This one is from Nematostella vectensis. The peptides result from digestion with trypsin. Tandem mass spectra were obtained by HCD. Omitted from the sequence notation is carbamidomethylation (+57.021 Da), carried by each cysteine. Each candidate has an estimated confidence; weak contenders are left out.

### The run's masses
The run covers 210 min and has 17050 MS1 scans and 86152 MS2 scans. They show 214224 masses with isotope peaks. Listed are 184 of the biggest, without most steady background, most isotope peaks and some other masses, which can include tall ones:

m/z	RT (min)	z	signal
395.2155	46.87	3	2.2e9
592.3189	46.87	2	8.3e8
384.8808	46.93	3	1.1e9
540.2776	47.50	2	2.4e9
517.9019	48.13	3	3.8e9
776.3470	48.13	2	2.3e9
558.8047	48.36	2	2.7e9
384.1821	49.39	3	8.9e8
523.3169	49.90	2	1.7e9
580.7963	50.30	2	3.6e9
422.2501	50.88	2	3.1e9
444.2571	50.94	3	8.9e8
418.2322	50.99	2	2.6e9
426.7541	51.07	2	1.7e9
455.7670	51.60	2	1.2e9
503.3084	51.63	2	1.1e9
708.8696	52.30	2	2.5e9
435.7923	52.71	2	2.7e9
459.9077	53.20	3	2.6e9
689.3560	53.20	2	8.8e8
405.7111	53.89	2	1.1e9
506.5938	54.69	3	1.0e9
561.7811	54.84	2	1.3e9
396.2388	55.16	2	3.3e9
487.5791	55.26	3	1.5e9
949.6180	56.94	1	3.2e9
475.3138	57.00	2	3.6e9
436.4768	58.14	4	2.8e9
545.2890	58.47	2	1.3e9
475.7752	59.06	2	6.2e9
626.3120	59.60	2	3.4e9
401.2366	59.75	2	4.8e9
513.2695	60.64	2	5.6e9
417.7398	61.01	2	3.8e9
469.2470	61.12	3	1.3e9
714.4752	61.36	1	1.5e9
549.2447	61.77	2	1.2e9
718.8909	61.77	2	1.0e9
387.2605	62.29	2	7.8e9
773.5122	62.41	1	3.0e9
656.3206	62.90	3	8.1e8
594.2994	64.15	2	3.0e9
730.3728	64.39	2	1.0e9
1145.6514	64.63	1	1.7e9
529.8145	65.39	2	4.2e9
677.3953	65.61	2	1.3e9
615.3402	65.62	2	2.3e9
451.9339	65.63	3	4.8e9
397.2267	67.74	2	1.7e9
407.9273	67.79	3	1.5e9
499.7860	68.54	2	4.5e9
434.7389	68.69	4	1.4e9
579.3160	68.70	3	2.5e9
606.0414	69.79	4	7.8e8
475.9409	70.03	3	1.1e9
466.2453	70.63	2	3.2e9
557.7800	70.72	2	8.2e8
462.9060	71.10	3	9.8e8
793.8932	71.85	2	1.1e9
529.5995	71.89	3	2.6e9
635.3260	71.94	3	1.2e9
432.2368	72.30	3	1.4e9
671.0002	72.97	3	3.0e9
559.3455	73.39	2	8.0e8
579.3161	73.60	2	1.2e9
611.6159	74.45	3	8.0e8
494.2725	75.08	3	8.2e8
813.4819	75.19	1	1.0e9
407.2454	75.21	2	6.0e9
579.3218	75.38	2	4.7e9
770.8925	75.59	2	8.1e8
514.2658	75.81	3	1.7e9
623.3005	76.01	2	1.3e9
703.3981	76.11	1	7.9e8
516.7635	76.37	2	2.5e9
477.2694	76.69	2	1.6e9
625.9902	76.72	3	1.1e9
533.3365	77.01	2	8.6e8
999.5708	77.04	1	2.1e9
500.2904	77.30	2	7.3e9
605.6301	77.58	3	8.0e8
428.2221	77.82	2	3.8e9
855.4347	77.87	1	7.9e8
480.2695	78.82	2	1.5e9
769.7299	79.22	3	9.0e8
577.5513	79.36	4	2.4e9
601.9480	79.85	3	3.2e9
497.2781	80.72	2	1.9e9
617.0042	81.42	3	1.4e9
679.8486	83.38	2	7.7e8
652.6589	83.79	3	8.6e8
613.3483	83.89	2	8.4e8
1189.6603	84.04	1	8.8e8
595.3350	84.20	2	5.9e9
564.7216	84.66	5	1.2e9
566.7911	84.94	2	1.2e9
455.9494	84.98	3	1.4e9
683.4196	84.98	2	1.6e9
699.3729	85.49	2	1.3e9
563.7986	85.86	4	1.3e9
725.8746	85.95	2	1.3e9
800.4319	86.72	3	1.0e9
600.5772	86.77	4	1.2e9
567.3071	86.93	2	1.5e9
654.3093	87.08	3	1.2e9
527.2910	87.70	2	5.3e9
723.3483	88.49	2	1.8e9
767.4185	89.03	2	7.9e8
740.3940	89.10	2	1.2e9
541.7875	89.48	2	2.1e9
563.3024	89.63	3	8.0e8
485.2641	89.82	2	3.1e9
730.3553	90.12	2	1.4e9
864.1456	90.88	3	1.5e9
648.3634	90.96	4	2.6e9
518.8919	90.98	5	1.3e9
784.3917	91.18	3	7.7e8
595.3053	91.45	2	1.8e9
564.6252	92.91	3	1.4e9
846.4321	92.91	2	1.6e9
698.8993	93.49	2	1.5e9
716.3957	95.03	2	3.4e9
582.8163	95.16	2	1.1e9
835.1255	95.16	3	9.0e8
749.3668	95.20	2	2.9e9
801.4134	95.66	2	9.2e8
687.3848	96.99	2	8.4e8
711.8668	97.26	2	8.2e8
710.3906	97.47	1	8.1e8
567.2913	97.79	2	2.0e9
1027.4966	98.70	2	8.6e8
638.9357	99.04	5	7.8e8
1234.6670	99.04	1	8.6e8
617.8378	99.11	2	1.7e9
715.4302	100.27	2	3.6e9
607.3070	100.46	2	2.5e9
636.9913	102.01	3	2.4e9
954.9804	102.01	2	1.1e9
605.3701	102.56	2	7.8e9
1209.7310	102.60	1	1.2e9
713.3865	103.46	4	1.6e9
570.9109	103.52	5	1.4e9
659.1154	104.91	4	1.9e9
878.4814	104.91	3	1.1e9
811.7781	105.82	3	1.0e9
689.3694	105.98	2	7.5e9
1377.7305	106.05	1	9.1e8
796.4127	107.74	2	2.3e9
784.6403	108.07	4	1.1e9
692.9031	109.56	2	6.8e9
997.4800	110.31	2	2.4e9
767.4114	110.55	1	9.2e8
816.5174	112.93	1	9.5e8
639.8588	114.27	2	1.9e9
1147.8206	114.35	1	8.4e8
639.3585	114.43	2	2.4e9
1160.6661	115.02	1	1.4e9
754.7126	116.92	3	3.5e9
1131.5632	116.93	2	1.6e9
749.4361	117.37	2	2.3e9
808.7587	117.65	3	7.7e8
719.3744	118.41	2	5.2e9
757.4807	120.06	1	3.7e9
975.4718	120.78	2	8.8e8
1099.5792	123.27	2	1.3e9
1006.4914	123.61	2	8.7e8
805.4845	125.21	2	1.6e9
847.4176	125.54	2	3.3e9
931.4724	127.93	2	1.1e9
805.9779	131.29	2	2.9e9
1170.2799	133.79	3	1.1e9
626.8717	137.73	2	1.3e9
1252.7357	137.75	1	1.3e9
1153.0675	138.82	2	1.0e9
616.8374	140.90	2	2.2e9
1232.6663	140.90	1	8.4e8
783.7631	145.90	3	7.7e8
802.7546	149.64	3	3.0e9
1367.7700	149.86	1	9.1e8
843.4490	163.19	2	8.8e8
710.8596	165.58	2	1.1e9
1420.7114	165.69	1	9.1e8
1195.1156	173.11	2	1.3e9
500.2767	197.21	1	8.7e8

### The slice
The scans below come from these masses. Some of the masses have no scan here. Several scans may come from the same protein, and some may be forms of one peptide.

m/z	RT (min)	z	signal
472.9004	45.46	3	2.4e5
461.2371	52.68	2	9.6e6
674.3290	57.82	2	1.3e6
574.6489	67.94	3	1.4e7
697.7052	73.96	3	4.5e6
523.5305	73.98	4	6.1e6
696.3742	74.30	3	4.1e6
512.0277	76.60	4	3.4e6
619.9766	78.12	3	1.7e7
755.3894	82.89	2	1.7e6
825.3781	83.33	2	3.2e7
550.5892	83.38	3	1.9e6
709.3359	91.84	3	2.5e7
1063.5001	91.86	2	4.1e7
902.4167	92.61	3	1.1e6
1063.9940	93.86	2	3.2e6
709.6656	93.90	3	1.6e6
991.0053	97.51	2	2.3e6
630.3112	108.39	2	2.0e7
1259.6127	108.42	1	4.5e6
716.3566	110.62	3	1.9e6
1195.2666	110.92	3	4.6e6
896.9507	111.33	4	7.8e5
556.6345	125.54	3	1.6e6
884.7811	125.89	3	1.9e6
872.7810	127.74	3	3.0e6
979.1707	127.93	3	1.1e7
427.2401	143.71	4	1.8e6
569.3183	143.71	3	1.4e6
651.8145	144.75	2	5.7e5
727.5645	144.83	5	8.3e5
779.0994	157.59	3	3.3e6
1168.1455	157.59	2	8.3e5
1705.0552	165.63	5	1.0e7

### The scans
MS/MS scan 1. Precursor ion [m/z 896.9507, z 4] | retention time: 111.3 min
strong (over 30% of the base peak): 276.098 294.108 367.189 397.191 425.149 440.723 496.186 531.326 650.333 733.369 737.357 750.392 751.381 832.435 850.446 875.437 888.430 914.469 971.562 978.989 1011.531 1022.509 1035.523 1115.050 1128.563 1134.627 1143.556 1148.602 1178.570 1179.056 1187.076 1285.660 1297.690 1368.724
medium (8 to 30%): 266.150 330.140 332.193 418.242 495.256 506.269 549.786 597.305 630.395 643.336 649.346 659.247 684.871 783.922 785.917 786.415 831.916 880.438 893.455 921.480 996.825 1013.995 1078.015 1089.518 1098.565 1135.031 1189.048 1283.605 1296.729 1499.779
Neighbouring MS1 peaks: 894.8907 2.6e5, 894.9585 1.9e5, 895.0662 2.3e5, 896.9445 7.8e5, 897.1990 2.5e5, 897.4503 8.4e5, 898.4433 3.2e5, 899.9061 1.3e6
Top candidate: TVPPAMPGVTFLSGGQSEEQATIHLNAINQYQGK as its M+1 isotope, probability 99%
Protein: Fructose-bisphosphate aldolase (NEMVEDRAFT_v1g244812, A7SF13)
Labelled peaks:
internal PPA 266.15
internal SGGQ 330.14
y3 332.19
internal PPAM 397.19
y4 495.26
b6 597.31
y11^2 643.34
b8-18 733.37
y6 737.36
y13^2 750.39
b8 751.38
y14^2 785.92
y14^2 isotope 786.42
b9-18 832.44
b9 850.45
y16^2 914.47
y8 921.48
y17^2 978.99
y18-17^2 1014.00
y18^2 1022.51
y9 1035.52
y19-17^2 1078.02
b11 1098.57
y20^2 1115.05
y32^3 1128.56
y21-17^2 1135.03
y21^2 1143.56
y10 1148.60
y22-17^2 1178.57
y22^2 1187.08
y11 1285.66
y13 1499.78

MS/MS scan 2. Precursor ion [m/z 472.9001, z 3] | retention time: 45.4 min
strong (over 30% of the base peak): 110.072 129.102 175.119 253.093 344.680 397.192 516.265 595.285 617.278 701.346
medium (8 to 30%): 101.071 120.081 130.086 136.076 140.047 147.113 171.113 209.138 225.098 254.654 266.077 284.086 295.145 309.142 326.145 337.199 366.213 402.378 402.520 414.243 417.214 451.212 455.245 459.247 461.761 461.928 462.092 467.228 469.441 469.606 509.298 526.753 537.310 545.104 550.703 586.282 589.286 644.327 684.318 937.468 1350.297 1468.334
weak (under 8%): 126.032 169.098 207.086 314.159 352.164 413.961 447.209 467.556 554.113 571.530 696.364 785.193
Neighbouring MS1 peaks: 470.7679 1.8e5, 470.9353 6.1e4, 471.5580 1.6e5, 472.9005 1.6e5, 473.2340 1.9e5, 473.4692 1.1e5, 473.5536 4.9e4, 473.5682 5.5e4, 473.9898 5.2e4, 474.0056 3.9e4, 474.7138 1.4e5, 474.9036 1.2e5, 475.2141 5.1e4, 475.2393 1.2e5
Top candidate: GGIHDHVGQGFHR, probability 99%
Protein: Spermatogenesis-associated protein 20-like TRX domain-containing protein (NEMVEDRAFT_v1g171824, A7SLB5)
Labelled peaks:
imm Q 101.07
imm H 110.07
imm F 120.08
internal GI 171.11
y1 175.12
internal HD-28 225.10
internal HD 253.09
b6^2 309.14
y5-17^2 314.16
internal DHV 352.16
y10^3 397.19
b9^2 451.21
y3 459.25
prec-17^3 467.23
y4 516.27
y9^2 526.75
y10-18^2 586.28
a6 589.29
y10^2 595.29
b6 617.28
y5 644.33
y6-17 684.32
y6 701.35
y8 937.47

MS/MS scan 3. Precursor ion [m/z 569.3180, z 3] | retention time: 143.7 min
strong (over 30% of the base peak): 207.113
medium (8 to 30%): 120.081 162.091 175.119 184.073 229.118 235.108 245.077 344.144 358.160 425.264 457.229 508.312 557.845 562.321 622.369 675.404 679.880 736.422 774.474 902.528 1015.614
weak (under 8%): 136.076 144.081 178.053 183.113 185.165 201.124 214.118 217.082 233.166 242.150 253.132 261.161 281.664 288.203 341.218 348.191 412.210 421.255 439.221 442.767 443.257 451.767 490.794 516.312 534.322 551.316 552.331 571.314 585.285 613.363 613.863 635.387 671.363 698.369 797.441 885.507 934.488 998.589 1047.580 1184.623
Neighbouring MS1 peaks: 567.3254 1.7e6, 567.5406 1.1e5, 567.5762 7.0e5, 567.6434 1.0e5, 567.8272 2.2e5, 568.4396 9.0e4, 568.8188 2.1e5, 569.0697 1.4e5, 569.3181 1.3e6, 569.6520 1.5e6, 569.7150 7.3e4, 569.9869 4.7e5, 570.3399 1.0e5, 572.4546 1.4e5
Top candidate: SFLDEVLQVIHHLR, probability 99%
Protein: Pyridoxal kinase (NEMVEDRAFT_v1g102093, A7S2M3)
Labelled peaks:
imm F 120.08
y1 175.12
internal LD-28 201.12
a2 207.11
internal DE-28 217.08
internal LD 229.12
internal FL-28 233.17
b2 235.11
internal LQ 242.15
internal DE 245.08
internal FL 261.16
y4^2 281.66
y2 288.20
internal VLQ 341.22
internal DEV 344.14
b3 348.19
internal LDE 358.16
y3 425.26
y7-17^2 443.26
y7^2 451.77
internal LDEV 457.23
y8^2 508.31
y9^2 557.85
y4 562.32
y10-18^2 613.36
y10-18^2 isotope 613.86
y10^2 622.37
y11-17^2 671.36
y5 675.40
y11^2 679.88
y12^2 736.42
y6 774.47
y7-17 885.51
y7 902.53
y8-17 998.59
y8 1015.61

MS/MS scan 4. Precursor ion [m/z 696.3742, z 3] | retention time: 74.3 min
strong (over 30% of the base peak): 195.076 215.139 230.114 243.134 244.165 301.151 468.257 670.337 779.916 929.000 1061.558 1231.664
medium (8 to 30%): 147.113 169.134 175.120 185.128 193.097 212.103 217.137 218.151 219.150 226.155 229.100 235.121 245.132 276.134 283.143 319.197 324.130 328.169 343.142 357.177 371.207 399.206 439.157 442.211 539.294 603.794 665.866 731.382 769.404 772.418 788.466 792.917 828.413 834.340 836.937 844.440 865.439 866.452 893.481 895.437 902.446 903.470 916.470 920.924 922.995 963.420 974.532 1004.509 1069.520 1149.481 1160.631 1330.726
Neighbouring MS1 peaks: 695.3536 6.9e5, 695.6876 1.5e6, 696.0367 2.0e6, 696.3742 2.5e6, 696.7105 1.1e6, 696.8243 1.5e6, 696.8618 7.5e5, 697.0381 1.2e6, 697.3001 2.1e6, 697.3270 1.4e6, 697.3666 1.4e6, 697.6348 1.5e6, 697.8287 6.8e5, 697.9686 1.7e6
Top candidate: TQALNPMVAVSADKNNITAK as its M+1 isotope, probability 99%
Protein: SUMO-activating enzyme subunit 1 (NEMVEDRAFT_v1g80438, A7RG90)
Labelled peaks:
y1 147.11
b2-18 212.10
y2 218.15
b2 230.11
b3-18 283.14
b3 301.15
y3 319.20
internal PMV 328.17
internal NPM 343.14
internal PMVA 399.21
internal NPMV 442.21
y13^2 665.87
y14^2 731.38
y15^2 779.92
y7 788.47
y16^2 836.94
y17^2 893.48
y18^2 929.00
y9 974.53
y10 1061.56
y11 1160.63
y12 1231.66
y13 1330.73

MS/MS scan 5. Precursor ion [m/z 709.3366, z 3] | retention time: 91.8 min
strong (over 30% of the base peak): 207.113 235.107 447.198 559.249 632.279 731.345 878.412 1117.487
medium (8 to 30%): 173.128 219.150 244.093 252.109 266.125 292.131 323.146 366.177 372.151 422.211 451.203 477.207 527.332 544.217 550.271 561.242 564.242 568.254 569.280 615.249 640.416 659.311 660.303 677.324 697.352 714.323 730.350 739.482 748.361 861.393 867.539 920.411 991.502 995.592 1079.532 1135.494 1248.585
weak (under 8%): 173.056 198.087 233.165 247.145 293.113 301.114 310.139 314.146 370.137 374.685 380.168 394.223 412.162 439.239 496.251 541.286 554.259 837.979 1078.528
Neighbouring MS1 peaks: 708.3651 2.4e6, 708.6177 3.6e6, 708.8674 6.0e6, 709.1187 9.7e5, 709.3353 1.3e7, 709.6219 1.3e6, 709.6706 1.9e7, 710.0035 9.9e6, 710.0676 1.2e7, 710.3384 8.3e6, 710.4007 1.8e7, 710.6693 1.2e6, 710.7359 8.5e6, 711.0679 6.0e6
Top candidate: YAGGQSLAGDQSLFVANHQY, probability 99%
Protein: Fructose-bisphosphate aldolase (NEMVEDRAFT_v1g244812, A7SF13)
Labelled peaks:
internal GD 173.06
a2 207.11
internal FV-28 219.15
b2 235.11
internal DQ 244.09
internal FV 247.15
internal NH 252.11
internal HQ 266.13
b3 292.13
y2-17 293.11
internal GDQ 301.11
y2 310.14
internal AGGQ 314.15
internal ANH 323.15
y6^2 366.18
internal AGDQ 372.15
internal NHQ 380.17
internal VANH 422.21
y3 447.20
internal ANHQ 451.20
b5 477.21
y8^2 496.25
y4-17 544.22
y4 561.24
b6 564.24
y5-17 615.25
y5 632.28
b7-18 659.31
b7-17 660.30
b7 677.32
y6-17 714.32
b8-18 730.35
y6 731.35
b8 748.36
y7-17 861.39
y7 878.41
b10 920.41
y8 991.50
y9 1078.53
b12-18 1117.49
b12 1135.49
b13 1248.59
Further peaks fit a co-eluting peptide: NKNPPPDVTAVQQVLPAIAR (3+, m/z 710.07): y5 527.33, y6 640.42, y7 739.48, y8 867.54, y9 995.59

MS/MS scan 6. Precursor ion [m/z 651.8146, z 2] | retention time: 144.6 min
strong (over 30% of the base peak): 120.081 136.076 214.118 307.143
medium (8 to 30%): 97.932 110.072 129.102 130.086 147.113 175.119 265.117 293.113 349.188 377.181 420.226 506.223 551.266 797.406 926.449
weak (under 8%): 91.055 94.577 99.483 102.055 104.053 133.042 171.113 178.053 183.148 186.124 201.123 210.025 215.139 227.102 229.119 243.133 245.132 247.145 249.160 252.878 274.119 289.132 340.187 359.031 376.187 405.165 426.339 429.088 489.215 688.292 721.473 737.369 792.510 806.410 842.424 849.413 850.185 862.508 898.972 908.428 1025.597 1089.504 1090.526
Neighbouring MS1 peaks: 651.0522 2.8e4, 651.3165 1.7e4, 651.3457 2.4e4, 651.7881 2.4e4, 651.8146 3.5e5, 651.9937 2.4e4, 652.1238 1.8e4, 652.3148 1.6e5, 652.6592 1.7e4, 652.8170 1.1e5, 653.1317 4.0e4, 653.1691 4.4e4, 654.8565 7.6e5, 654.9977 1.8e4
Top candidate: (carb)-GLYEFVMLCK, probability 90%
Protein: Hsp70-interacting protein N-terminal domain-containing protein (NEMVEDRAFT_v1g79755, A7RFM8)
Labelled peaks:
imm E 102.06
imm M 104.05
imm F 120.08
y1-18 129.10
y1-17 130.09
imm C(cam) 133.04
imm Y 136.08
y1 147.11
a2 186.12
b2 214.12
internal ML 245.13
internal FV 247.15
internal YE-28 265.12
internal LC 274.12
y2-18 289.13
internal YE 293.11
y2 307.14
a3 349.19
internal EFV 376.19
b3 377.18
internal MLC 405.17
y3 420.23
b4 506.22
y4 551.27
y6 797.41
y7-18 908.43
y7 926.45
y8 1089.50

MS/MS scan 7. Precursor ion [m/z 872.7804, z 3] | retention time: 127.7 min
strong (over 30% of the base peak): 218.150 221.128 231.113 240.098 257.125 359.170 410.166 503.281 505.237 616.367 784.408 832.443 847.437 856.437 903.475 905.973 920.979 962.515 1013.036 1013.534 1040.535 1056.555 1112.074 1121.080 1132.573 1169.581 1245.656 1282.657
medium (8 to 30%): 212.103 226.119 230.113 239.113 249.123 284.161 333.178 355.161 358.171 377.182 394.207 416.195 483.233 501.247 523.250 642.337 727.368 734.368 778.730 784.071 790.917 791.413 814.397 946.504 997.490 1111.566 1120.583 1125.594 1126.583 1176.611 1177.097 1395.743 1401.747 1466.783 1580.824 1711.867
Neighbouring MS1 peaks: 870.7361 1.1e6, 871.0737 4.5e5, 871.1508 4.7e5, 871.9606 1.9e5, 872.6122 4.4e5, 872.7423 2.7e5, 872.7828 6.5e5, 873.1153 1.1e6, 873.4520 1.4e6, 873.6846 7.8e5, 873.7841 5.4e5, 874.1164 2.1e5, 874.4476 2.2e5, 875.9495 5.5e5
Top candidate: FTQQSTIVMNAILEHASEIGLDAK, probability 99%
Protein: Spermatogenesis-associated protein 20-like TRX domain-containing protein (NEMVEDRAFT_v1g171824, A7SLB5)
Labelled peaks:
internal TQ-18 212.10
y2 218.15
a2 221.13
internal TQ 230.11
b2-18 231.11
b2 249.12
internal QQ 257.13
y3 333.18
internal TQQ 358.17
b3-18 359.17
b3 377.18
internal VMNA 416.20
y5 503.28
b4 505.24
y6 616.37
y15^2 790.92
y15^2 isotope 791.41
y8 832.44
y16-18^2 847.44
y16^2 856.44
y9 903.48
y17^2 905.97
y18^2 962.52
y19^2 1013.04
y19^2 isotope 1013.53
y10 1040.54
y20^2 1056.56
y21-18^2 1111.57
y21-17^2 1112.07
y21^2 1120.58
y21^2 isotope 1121.08
y11 1169.58
y12 1282.66
y13 1395.74
y14 1466.78
y15 1580.82
y16 1711.87

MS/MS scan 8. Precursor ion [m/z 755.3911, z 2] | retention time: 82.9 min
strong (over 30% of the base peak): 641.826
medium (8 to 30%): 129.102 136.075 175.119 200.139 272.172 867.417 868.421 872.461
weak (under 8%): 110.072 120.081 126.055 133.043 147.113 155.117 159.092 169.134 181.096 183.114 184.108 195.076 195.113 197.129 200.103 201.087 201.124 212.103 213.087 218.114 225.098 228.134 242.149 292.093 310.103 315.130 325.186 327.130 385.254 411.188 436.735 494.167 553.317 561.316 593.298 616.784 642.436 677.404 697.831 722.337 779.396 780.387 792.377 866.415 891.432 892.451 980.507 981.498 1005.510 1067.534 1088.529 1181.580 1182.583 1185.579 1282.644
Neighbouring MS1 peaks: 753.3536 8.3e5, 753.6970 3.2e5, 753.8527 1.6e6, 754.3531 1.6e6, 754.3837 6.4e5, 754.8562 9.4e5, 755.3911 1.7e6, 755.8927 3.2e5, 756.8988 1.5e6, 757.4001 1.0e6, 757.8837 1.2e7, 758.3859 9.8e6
Top candidate: NLPPSEPVDCIIR, probability 99%
Protein: C2 domain-containing protein (NEMVEDRAFT_v1g225466, A7TD10)
Labelled peaks:
imm C(cam) 133.04
internal PV-28 169.13
y1 175.12
internal PP 195.11
internal PV 197.13
a2 200.14
b2 228.13
b3 325.19
internal PPSE 411.19
y7^2 436.74
y4 561.32
y10^2 593.30
y11^2 641.83
y7 872.46
y9 1088.53
y10 1185.58
y11 1282.64

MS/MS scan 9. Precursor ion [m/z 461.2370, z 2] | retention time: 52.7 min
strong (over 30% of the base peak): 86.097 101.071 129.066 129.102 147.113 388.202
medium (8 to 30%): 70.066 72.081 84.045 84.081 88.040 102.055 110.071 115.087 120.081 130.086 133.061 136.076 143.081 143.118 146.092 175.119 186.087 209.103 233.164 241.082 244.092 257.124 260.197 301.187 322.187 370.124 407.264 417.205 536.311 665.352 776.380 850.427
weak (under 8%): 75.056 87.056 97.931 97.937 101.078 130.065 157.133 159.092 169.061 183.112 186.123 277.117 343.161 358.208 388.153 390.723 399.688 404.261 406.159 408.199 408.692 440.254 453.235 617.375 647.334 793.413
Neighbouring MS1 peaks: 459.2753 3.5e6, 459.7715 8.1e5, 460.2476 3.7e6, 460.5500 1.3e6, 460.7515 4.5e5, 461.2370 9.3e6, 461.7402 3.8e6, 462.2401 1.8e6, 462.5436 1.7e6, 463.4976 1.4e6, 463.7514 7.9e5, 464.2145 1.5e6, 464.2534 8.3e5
Top candidate: AGQEEFLK, probability 99%
Protein: Fructose-bisphosphate aldolase (NEMVEDRAFT_v1g244812, A7SF13)
Labelled peaks:
imm E-18 84.05
imm K-17 84.08
imm L/I 86.10
a2 101.07
imm E 102.06
imm F 120.08
b2 129.07
y1-18 129.10
y1-17 130.09
y1 147.11
internal GQ 186.09
b3 257.12
y2 260.20
internal EF 277.12
internal EEF-18 388.15
y6-18^2 388.20
internal EEF 406.16
y3 407.26
y7-17^2 417.21
y4 536.31
y5-18 647.33
y5 665.35
y6-17 776.38
y6 793.41
y7 850.43

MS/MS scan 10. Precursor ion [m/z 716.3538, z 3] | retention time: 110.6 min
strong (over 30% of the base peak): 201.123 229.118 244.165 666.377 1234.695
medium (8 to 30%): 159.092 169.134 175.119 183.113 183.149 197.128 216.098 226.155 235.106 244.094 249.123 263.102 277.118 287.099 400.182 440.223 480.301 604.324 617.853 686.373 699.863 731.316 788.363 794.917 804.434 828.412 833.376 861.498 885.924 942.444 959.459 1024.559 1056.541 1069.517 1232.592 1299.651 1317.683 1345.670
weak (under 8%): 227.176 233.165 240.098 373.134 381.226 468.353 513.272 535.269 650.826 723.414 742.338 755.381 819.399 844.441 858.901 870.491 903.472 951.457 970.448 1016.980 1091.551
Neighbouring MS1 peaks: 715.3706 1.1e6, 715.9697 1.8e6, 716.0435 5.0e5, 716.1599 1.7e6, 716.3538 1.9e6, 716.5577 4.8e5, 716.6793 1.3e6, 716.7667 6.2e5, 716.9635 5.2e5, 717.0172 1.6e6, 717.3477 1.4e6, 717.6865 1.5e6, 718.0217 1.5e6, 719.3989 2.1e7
Top candidate: LDFDEQVNEWFKDVHPK as its M+1 isotope, probability 90%
Protein: Hsp70-interacting protein N-terminal domain-containing protein (NEMVEDRAFT_v1g79755, A7RFM8)
Labelled peaks:
imm W 159.09
a2 201.12
y2-18 226.16
b2 229.12
y2 244.17
internal DEQ 373.13
y3 381.23
y4 480.30
y11^2 699.86
y6 723.41
y12-17^2 755.38
y13-18^2 819.40
y13^2 828.41
y7 870.49
y14^2 885.92
y15^2 959.46
y16^2 1016.98
y10 1299.65

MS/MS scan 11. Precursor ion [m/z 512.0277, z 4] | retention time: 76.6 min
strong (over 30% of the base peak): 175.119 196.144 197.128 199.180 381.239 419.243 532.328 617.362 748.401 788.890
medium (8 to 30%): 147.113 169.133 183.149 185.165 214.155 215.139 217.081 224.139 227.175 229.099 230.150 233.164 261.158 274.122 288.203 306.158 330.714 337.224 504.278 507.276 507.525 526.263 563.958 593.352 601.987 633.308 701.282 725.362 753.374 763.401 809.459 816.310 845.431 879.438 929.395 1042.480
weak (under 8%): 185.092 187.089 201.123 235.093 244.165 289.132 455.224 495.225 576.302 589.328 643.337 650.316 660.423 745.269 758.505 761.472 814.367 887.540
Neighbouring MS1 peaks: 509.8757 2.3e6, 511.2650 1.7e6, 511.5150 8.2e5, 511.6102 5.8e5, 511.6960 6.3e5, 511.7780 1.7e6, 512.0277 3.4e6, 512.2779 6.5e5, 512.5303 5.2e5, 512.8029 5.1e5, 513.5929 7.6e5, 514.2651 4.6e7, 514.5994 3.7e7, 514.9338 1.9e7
Top candidate: QIIIAGDRDADDTKLLMR as its M+1 isotope, probability 99%
Protein: Spermatogenesis-associated protein 20-like TRX domain-containing protein (NEMVEDRAFT_v1g171824, A7SLB5)
Labelled peaks:
y1 175.12
internal II-28 199.18
a2 214.16
internal DT 217.08
b2-18 224.14
internal II 227.18
internal TK 230.15
y2-17 289.13
y2 306.16
y5^2 330.71
b3-18 337.22
y6^2 381.24
y3 419.24
prec-18^4 507.28
prec-17^4 507.53
y14^3 526.26
y4 532.33
y15^3 563.96
b12-18^2 633.31
y5 660.42
y13^2 753.37
y6 761.47
y14^2 788.89
y15^2 845.43

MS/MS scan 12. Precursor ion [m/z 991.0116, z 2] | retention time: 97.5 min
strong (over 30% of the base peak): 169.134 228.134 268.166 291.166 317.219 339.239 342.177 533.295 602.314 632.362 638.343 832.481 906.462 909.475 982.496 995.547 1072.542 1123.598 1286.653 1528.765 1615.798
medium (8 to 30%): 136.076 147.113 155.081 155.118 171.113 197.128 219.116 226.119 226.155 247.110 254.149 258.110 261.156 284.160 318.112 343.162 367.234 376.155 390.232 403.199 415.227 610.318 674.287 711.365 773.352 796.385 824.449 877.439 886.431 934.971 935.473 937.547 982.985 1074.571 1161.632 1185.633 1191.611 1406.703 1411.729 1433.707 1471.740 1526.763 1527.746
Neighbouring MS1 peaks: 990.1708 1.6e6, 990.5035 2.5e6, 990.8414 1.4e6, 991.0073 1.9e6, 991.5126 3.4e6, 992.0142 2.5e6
Top candidate: LNNIDSYSHLLTGYVGSK, probability 90%
Protein: Pyridoxal kinase (NEMVEDRAFT_v1g102093, A7S2M3)
Labelled peaks:
imm Y 136.08
y1 147.11
b2 228.13
y3 291.17
b3 342.18
internal NID 343.16
y4 390.23
y6 610.32
y7 711.37
b14^2 796.39
y8 824.45
y16^2 877.44
prec-17^2 982.50
y11 1161.63
y13 1411.73
y14 1526.76

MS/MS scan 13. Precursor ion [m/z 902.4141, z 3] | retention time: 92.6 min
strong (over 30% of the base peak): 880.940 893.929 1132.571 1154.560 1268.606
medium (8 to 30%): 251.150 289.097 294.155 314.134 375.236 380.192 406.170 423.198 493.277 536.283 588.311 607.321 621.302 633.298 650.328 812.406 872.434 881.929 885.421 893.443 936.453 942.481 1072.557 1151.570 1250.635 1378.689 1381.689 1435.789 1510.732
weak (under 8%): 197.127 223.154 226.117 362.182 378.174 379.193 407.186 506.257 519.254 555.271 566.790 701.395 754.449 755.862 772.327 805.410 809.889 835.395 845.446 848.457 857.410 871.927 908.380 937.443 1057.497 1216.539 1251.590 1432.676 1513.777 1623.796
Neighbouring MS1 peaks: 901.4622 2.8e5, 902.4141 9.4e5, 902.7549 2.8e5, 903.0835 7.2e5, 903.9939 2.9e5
Top candidate: ATAYVCQNYTCQLPVTSEEELTK, probability 90%
Protein: Spermatogenesis-associated protein 20-like TRX domain-containing protein (NEMVEDRAFT_v1g171824, A7SLB5)
Labelled peaks:
b3-18 226.12
a4 379.19
b4 407.19
b5 506.26
y10^2 566.79
y7 835.40
b8 908.38
y8 936.45
y10 1132.57

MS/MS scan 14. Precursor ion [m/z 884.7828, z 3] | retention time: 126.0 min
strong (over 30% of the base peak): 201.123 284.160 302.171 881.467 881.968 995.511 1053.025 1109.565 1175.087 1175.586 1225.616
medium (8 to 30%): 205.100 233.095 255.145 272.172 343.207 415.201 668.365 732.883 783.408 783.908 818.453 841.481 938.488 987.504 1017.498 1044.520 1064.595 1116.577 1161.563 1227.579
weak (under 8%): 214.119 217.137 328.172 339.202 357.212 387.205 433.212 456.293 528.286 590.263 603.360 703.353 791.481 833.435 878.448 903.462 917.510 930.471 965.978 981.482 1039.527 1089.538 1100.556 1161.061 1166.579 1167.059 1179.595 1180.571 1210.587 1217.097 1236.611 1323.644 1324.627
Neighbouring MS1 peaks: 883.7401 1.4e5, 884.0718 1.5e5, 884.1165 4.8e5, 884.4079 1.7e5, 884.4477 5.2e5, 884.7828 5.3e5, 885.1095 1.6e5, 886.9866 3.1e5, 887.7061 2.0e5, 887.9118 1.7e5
Top candidate: SLTMLDNNPVTERDFVSQFLAPR as its M+2 isotope, probability 99%
Protein: SUMO-activating enzyme subunit 1 (NEMVEDRAFT_v1g80438, A7RG90)
Labelled peaks:
b2 201.12
internal TM-28 205.10
internal TM 233.10
y2-17 255.15
y2 272.17
b3-18 284.16
b3 302.17
y3 343.21
b4-18 415.20
b4 433.21
y4 456.29
b5-18 528.29
y5 603.36
y11^2 668.37
y12^2 732.88
y13^2 783.41
y13^2 isotope 783.91
y7 818.45
y15^2 881.47
y15^2 isotope 881.97
y16^2 938.49
y17^2 995.51
y18-17^2 1044.52
y18^2 1053.03
y9 1064.60
y19-18^2 1100.56
y19^2 1109.57
y20-17^2 1166.58
y20^2 1175.09
y20^2 isotope 1175.59
y21-17^2 1217.10
y21^2 1225.62

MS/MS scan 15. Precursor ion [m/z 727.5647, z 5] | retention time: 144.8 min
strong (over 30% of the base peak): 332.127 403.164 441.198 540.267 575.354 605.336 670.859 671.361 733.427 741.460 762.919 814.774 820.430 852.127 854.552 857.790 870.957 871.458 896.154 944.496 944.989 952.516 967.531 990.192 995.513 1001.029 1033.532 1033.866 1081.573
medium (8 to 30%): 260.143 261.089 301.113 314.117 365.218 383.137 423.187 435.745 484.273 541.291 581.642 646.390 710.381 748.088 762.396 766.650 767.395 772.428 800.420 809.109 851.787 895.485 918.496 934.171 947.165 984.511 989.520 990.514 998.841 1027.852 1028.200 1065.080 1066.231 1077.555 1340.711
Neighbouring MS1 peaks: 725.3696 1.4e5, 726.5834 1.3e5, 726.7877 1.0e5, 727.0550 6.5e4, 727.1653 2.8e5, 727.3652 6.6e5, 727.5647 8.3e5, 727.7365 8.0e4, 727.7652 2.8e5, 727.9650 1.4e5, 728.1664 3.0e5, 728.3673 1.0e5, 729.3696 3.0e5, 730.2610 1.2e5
Top candidate: AMEAMNEGNLEEAIKLFTDAIMKNPHSAPLFAK as its M+2 isotope, probability 75%; else AMEAMN(deam)EGNLEEAIKLFTDAIMKNPHSAPLFAK as its M+1 isotope, probability 10%; else AMEAMNEGN(deam)LEEAIKLFTDAIMKNPHSAPLFAK as its M+1 isotope, probability 10%
Protein: Hsp70-interacting protein N-terminal domain-containing protein (NEMVEDRAFT_v1g79755, A7RFM8)
Labelled peaks (top candidate):
internal MK 260.14
internal ME 261.09
internal NEG 301.11
b3-18 314.12
b3 332.13
y3 365.22
b4 403.16
y8^2 435.75
y9^2 484.27
y10^2 541.29
y5 575.35
y11^2 605.34
y6 646.39
y12^2 670.86
y12^2 isotope 671.36
y19^3 710.38
y7 733.43
y20^3 748.09
y14^2 762.92
y22^3 814.77
y15^2 820.43
y23^3 857.79
y16^2 870.96
y16^2 isotope 871.46
y24^3 895.49
y17^2 944.50
y26^3 952.52
y9 967.53
y27^3 995.51
y18^2 1001.03
y28^3 1033.53
y28^3 isotope 1033.87
y19^2 1065.08
y10 1081.57
y12 1340.71

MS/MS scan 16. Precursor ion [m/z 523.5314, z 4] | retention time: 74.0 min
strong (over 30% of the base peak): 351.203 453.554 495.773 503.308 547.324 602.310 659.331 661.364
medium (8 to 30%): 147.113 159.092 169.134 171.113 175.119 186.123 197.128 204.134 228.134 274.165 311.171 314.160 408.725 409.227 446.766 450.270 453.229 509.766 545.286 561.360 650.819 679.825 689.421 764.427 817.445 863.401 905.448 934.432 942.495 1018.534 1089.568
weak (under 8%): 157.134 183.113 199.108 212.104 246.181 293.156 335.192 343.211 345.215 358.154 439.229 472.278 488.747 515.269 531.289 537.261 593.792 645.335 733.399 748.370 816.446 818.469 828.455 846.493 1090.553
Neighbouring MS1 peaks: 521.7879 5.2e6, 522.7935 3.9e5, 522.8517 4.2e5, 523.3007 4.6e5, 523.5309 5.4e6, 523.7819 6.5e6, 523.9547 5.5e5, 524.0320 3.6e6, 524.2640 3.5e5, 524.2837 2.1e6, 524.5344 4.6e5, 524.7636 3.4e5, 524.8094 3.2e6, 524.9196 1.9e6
Top candidate: IKDRDNYIANNLNPVFGK, probability 99%
Protein: C2 domain-containing protein (NEMVEDRAFT_v1g225466, A7TD10)
Labelled peaks:
y1 147.11
internal PV-28 169.13
y2-18 186.12
internal PV 197.13
y2 204.13
internal NP 212.10
internal NL 228.13
y5^2 274.17
internal NPV 311.17
y3 351.20
internal NLNP 439.23
y4 450.27
b7^2 453.23
b8^2 509.77
b9^2 545.29
y5 547.32
b10-17^2 593.79
b10^2 602.31
b11-17^2 650.82
b11^2 659.33
y6 661.36
b7 905.45
b8 1018.53
b9 1089.57

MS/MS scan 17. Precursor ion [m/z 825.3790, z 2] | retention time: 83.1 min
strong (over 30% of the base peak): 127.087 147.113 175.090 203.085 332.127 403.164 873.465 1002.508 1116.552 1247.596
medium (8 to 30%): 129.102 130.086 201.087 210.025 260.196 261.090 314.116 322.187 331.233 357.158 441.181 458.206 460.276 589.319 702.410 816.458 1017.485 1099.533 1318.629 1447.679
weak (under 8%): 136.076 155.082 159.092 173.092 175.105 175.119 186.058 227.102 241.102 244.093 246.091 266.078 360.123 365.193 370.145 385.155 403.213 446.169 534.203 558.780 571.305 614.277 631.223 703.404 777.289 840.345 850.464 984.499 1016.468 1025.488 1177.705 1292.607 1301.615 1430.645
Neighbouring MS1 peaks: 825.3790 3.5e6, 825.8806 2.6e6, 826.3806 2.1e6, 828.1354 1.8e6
Top candidate: AMEAMNEGNLEEAIK, probability 99%
Protein: Hsp70-interacting protein N-terminal domain-containing protein (NEMVEDRAFT_v1g79755, A7RFM8)
Labelled peaks:
y1-18 129.10
y1-17 130.09
y1 147.11
internal EA-28 173.09
a2 175.09
internal EA 201.09
b2 203.09
internal NE 244.09
internal MN 246.09
y2 260.20
internal ME 261.09
b3-18 314.12
y3 331.23
b3 332.13
b4-18 385.16
b4 403.16
internal EAMN 446.17
y4 460.28
b5 534.20
y10^2 558.78
y5-18 571.31
y5 589.32
b6-17 631.22
b7 777.29
y8 873.47
y9-18 984.50
y9 1002.51
y10-17 1099.53
y10 1116.55
y11 1247.60
y12-17 1301.62
y12 1318.63
y13-17 1430.65
y13 1447.68

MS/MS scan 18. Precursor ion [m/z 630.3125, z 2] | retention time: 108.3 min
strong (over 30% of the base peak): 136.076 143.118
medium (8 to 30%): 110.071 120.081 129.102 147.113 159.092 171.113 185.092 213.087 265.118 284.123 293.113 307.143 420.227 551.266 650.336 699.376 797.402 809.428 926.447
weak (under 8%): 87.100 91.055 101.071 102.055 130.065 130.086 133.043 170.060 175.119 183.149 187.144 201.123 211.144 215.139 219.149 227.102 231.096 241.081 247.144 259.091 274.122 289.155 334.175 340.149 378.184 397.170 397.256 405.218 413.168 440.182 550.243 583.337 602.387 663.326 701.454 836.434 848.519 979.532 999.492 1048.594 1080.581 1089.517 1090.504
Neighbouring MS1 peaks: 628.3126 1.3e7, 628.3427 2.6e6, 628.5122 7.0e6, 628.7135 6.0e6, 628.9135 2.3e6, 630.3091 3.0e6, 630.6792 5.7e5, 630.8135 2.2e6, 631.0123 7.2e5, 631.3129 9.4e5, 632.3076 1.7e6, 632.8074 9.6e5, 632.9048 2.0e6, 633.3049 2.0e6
Against scan 6, the neutral mass is about 43.00 Da lighter. The peaks in common include that scan's y1, y2, y3, y4, y6, y7 and y8. Moved by the same mass: that scan's b2 to 171.11, b3 to 334.18.
Top candidate: GLYEFVMLCK, probability 99%
Protein: Hsp70-interacting protein N-terminal domain-containing protein (NEMVEDRAFT_v1g79755, A7RFM8)
Labelled peaks:
imm E 102.06
imm F 120.08
y1-18 129.10
y1-17 130.09
imm C(cam) 133.04
imm Y 136.08
a2 143.12
y1 147.11
b2 171.11
internal FV-28 219.15
internal FV 247.14
internal YE-28 265.12
internal LC 274.12
internal YE 293.11
y2 307.14
b3 334.18
internal FVM 378.18
y3 420.23
internal YEF 440.18
y4 551.27
y5 650.34
y6 797.40
y7 926.45
y8 1089.52

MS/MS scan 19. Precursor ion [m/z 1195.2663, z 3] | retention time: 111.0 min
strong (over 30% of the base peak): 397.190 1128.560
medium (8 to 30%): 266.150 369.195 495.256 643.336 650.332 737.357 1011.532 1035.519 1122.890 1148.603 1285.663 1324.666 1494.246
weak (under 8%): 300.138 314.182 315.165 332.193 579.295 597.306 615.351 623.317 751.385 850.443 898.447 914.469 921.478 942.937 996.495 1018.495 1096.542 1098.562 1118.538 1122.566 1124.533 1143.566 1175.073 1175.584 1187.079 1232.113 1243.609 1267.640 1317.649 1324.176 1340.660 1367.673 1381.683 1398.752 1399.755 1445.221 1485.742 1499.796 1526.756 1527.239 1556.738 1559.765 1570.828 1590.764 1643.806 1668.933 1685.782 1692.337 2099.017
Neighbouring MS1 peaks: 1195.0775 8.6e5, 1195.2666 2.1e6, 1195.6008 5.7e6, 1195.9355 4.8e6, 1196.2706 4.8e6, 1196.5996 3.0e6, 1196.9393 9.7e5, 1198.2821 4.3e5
Top candidate: TVPPAMPGVTFLSGGQSEEQATIHLNAINQYQGK, probability 99%
Protein: Fructose-bisphosphate aldolase (NEMVEDRAFT_v1g244812, A7SF13)
Labelled peaks:
internal PPA 266.15
internal PAM 300.14
y3-18 314.18
y3-17 315.17
y3 332.19
internal PPAM 397.19
y4 495.26
b6-18 579.30
b6 597.31
internal PGVTFL 615.35
y5 623.32
y11^2 643.34
y6 737.36
b8 751.39
b9 850.44
y16^2 914.47
y8 921.48
y9-17 1018.50
y9 1035.52
b11 1098.56
y32^3 1128.56
y21^2 1143.57
y10 1148.60
y22^2 1187.08
y23^2 1243.61
y11 1285.66
b27^2 1367.67
y12 1398.75
y12 isotope 1399.76
y28-17^2 1485.74
y28^2 1494.25
y13 1499.80
y29^2 1559.77
y14 1570.83
y31^2 1643.81
y32^2 1692.34

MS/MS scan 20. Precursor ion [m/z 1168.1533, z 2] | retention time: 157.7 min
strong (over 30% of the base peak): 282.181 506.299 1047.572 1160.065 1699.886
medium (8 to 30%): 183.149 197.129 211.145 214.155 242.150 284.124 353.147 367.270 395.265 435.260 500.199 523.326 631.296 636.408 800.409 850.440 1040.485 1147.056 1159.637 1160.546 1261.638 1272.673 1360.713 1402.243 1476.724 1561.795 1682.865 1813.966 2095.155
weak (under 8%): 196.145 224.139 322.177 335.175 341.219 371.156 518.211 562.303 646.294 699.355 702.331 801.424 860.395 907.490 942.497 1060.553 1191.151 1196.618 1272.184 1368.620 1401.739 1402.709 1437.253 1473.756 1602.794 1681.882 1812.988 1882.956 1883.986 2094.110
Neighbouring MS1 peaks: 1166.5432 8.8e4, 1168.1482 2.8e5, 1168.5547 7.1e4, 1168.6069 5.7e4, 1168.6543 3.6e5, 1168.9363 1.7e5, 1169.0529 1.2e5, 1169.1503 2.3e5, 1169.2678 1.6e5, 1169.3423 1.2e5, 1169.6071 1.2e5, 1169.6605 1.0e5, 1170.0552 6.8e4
Top candidate: QIPLALPELVSNFITHNLGMK, probability 90%
Protein: Spermatogenesis-associated protein 20-like TRX domain-containing protein (NEMVEDRAFT_v1g171824, A7SLB5)
Labelled peaks:
internal IP-28 183.15
internal IP 211.15
a2 214.16
b2-18 224.14
b2 242.15
internal PLA 282.18
b3-17 322.18
y3 335.18
internal IPLA 395.27
b4-17 435.26
b5-17 506.30
b5 523.33
y5 562.30
b6 636.41
y6 699.36
y7 800.41
y15^2 850.44
y17^2 942.50
y19^2 1047.57
y9 1060.55
prec-17^2 1159.64
y11 1261.64
y12 1360.71
y15-18 1681.88
y15-17 1682.87
y15 1699.89
y16 1812.99
y17 1883.99
y19 2094.11

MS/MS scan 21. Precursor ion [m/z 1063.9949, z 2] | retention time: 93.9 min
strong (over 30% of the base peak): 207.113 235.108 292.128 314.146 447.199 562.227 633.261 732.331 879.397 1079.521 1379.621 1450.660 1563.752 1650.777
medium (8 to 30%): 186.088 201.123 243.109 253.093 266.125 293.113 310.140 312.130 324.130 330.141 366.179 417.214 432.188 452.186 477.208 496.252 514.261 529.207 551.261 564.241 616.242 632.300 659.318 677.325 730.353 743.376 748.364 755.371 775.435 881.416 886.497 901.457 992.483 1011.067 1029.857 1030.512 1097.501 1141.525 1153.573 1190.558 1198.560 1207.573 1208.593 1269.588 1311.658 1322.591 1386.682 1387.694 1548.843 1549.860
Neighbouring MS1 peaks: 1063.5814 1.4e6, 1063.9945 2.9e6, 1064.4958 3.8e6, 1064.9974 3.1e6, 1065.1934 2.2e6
Compared with scan 5, this peptide measures about 0.99 Da heavier. The peaks in common include scan 5's b2, b3, b5, b6, b7, b8, y2 and y3. Moved by the same mass: scan 5's y4 to 562.23, y5 to 633.26, y6 to 732.33, y7 to 879.40, y8 to 992.48.
Top candidate: YAGGQSLAGDQSLFVAN(deam)HQY, probability 99%
Protein: Fructose-bisphosphate aldolase (NEMVEDRAFT_v1g244812, A7SF13)
Labelled peaks:
internal GQ 186.09
internal SL 201.12
a2 207.11
b2 235.11
internal GGQ 243.11
internal N(deam)H 253.09
internal HQ 266.13
b3 292.13
y2-17 293.11
y2 310.14
internal AGGQ 314.15
internal AN(deam)H 324.13
internal GGQS 330.14
y3 447.20
internal AN(deam)HQ 452.19
b5 477.21
y4 562.23
b6 564.24
y5-17 616.24
y5 633.26
b7-18 659.32
b7 677.33
b8-18 730.35
y6 732.33
b8 748.36
y7 879.40
y16-17^2 881.42
y8 992.48
y9 1079.52
y10-17 1190.56
y10 1207.57
y11 1322.59
y12 1379.62
y13 1450.66
y14 1563.75
y15 1650.78

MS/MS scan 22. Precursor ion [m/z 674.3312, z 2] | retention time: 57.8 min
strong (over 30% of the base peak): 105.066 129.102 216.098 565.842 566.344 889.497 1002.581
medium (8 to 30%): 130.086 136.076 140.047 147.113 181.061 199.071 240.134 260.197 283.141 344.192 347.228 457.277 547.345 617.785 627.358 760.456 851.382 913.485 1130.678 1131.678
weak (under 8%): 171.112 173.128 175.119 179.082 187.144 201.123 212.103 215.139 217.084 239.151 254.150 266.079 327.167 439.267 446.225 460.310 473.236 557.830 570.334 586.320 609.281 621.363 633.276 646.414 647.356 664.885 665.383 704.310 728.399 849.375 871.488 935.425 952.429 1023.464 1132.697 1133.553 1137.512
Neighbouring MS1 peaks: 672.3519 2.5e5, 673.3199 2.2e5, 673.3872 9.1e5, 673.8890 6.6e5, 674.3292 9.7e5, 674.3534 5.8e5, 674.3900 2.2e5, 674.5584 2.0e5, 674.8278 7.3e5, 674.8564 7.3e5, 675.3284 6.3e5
Top candidate: IPNATFASNPCR, probability 90%
Protein: DNA polymerase epsilon subunit (NEMVEDRAFT_v1g108175, A7S7Y2)
Labelled peaks:
y1 175.12
y11^2 617.79
y5 633.28
y6 704.31
y7 851.38
y8 952.43
y9 1023.46
y10 1137.51

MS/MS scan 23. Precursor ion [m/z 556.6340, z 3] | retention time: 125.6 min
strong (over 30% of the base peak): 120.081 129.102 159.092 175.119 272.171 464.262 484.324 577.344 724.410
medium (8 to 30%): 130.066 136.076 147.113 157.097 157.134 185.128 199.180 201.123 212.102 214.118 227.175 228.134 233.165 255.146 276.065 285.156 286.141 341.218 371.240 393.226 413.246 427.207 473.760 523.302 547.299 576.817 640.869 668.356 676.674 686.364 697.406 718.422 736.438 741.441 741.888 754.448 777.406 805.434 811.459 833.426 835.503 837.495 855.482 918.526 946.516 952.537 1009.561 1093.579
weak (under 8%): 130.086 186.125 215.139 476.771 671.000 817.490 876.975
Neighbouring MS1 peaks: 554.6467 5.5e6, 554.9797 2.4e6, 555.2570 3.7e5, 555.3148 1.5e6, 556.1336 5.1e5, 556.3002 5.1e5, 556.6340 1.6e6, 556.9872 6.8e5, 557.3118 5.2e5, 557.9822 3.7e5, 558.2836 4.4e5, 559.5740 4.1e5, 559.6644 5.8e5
Top candidate: LAFFREWLESLGAK as its M+1 isotope, probability 55%
Protein: Hsp70-interacting protein N-terminal domain-containing protein (NEMVEDRAFT_v1g79755, A7RFM8), if the peptide is right
Labelled peaks:
imm F 120.08
y1-18 129.10
y1-17 130.09
y1 147.11
a2 157.13
imm W 159.09
b2 185.13
y2-17 201.12
y11^2 668.36
y12^2 741.89
y13^2 777.41

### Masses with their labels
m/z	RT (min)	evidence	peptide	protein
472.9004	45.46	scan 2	GGIHDHVGQGFHR	Spermatogenesis-associated protein 20-like TRX domain-containing protein (A7SLB5)
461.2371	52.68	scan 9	AGQEEFLK	Fructose-bisphosphate aldolase (A7SF13)
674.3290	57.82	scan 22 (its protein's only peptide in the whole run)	IPNATFASNPCR	DNA polymerase epsilon subunit (A7S7Y2) (rests on one peptide)
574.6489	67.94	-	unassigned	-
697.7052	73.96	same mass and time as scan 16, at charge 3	IKDRDNYIANNLNPVFGK	C2 domain-containing protein (A7TD10)
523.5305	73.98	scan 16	IKDRDNYIANNLNPVFGK	C2 domain-containing protein (A7TD10)
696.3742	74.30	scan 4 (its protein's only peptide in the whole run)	TQALNPMVAVSADKNNITAK as its M+1 isotope	SUMO-activating enzyme subunit 1 (A7RG90) (rests on one peptide)
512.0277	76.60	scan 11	QIIIAGDRDADDTKLLMR as its M+1 isotope	Spermatogenesis-associated protein 20-like TRX domain-containing protein (A7SLB5)
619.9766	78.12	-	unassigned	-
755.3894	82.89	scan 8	NLPPSEPVDCIIR	C2 domain-containing protein (A7TD10)
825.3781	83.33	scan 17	AMEAMNEGNLEEAIK	Hsp70-interacting protein N-terminal domain-containing protein (A7RFM8)
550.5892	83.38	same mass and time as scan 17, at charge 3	AMEAMNEGNLEEAIK	Hsp70-interacting protein N-terminal domain-containing protein (A7RFM8)
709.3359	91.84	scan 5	YAGGQSLAGDQSLFVANHQY	Fructose-bisphosphate aldolase (A7SF13)
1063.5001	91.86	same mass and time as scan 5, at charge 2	YAGGQSLAGDQSLFVANHQY	Fructose-bisphosphate aldolase (A7SF13)
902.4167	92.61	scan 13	ATAYVCQNYTCQLPVTSEEELTK	Spermatogenesis-associated protein 20-like TRX domain-containing protein (A7SLB5)
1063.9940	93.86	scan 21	YAGGQSLAGDQSLFVAN(deam)HQY	Fructose-bisphosphate aldolase (A7SF13)
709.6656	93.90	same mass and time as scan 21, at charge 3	YAGGQSLAGDQSLFVAN(deam)HQY	Fructose-bisphosphate aldolase (A7SF13)
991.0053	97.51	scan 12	LNNIDSYSHLLTGYVGSK	Pyridoxal kinase (A7S2M3)
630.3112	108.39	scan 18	GLYEFVMLCK	Hsp70-interacting protein N-terminal domain-containing protein (A7RFM8)
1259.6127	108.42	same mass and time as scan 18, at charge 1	GLYEFVMLCK	Hsp70-interacting protein N-terminal domain-containing protein (A7RFM8)
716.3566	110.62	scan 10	LDFDEQVNEWFKDVHPK as its M+1 isotope	Hsp70-interacting protein N-terminal domain-containing protein (A7RFM8)
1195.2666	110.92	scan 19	TVPPAMPGVTFLSGGQSEEQATIHLNAINQYQGK	Fructose-bisphosphate aldolase (A7SF13)
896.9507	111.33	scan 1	TVPPAMPGVTFLSGGQSEEQATIHLNAINQYQGK as its M+1 isotope	Fructose-bisphosphate aldolase (A7SF13)
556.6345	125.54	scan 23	LAFFREWLESLGAK as its M+1 isotope (uncertain)	Hsp70-interacting protein N-terminal domain-containing protein (A7RFM8), if the peptide is right
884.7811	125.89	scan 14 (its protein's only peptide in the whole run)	SLTMLDNNPVTERDFVSQFLAPR as its M+2 isotope	SUMO-activating enzyme subunit 1 (A7RG90) (rests on one peptide)
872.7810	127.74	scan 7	FTQQSTIVMNAILEHASEIGLDAK	Spermatogenesis-associated protein 20-like TRX domain-containing protein (A7SLB5)
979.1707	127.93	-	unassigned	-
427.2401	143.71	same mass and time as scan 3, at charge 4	SFLDEVLQVIHHLR	Pyridoxal kinase (A7S2M3)
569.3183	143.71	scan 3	SFLDEVLQVIHHLR	Pyridoxal kinase (A7S2M3)
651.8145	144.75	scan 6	(carb)-GLYEFVMLCK	Hsp70-interacting protein N-terminal domain-containing protein (A7RFM8)
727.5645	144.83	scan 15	AMEAMNEGNLEEAIKLFTDAIMKNPHSAPLFAK as its M+2 isotope (uncertain)	Hsp70-interacting protein N-terminal domain-containing protein (A7RFM8)
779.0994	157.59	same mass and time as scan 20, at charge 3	QIPLALPELVSNFITHNLGMK	Spermatogenesis-associated protein 20-like TRX domain-containing protein (A7SLB5)
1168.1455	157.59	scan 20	QIPLALPELVSNFITHNLGMK	Spermatogenesis-associated protein 20-like TRX domain-containing protein (A7SLB5)
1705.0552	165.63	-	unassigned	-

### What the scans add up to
- Scans 1, 5, 9, 19 and 21: 3 peptides of Fructose-bisphosphate aldolase (NEMVEDRAFT_v1g244812, A7SF13). These scans cover residues 258-291, 321-328 and 341-360 of its 360 residues.
- Scans 2, 7, 11, 13 and 20: 5 peptides of Spermatogenesis-associated protein 20-like TRX domain-containing protein (NEMVEDRAFT_v1g171824, A7SLB5). These scans cover residues 162-185, 256-268, 632-670 and 709-731 of its 735 residues.
- Scans 3 and 12: 2 peptides of Pyridoxal kinase (NEMVEDRAFT_v1g102093, A7S2M3). These scans cover residues 73-104 of its 160 residues.
- Scans 4 and 14: 2 peptides of SUMO-activating enzyme subunit 1 (NEMVEDRAFT_v1g80438, A7RG90). These scans cover residues 61-83 and 98-117 of its 342 residues.
- Scans 6, 10, 15, 17 and 18: 4 peptides of Hsp70-interacting protein N-terminal domain-containing protein (NEMVEDRAFT_v1g79755, A7RFM8). These scans cover residues 13-22, 114-146 and 204-220 of its 238 residues. Scan 23 may belong here too.
- Scans 8 and 16: 2 peptides of C2 domain-containing protein (NEMVEDRAFT_v1g225466, A7TD10). These scans cover residues 47-59 and 90-107 of its 107 residues.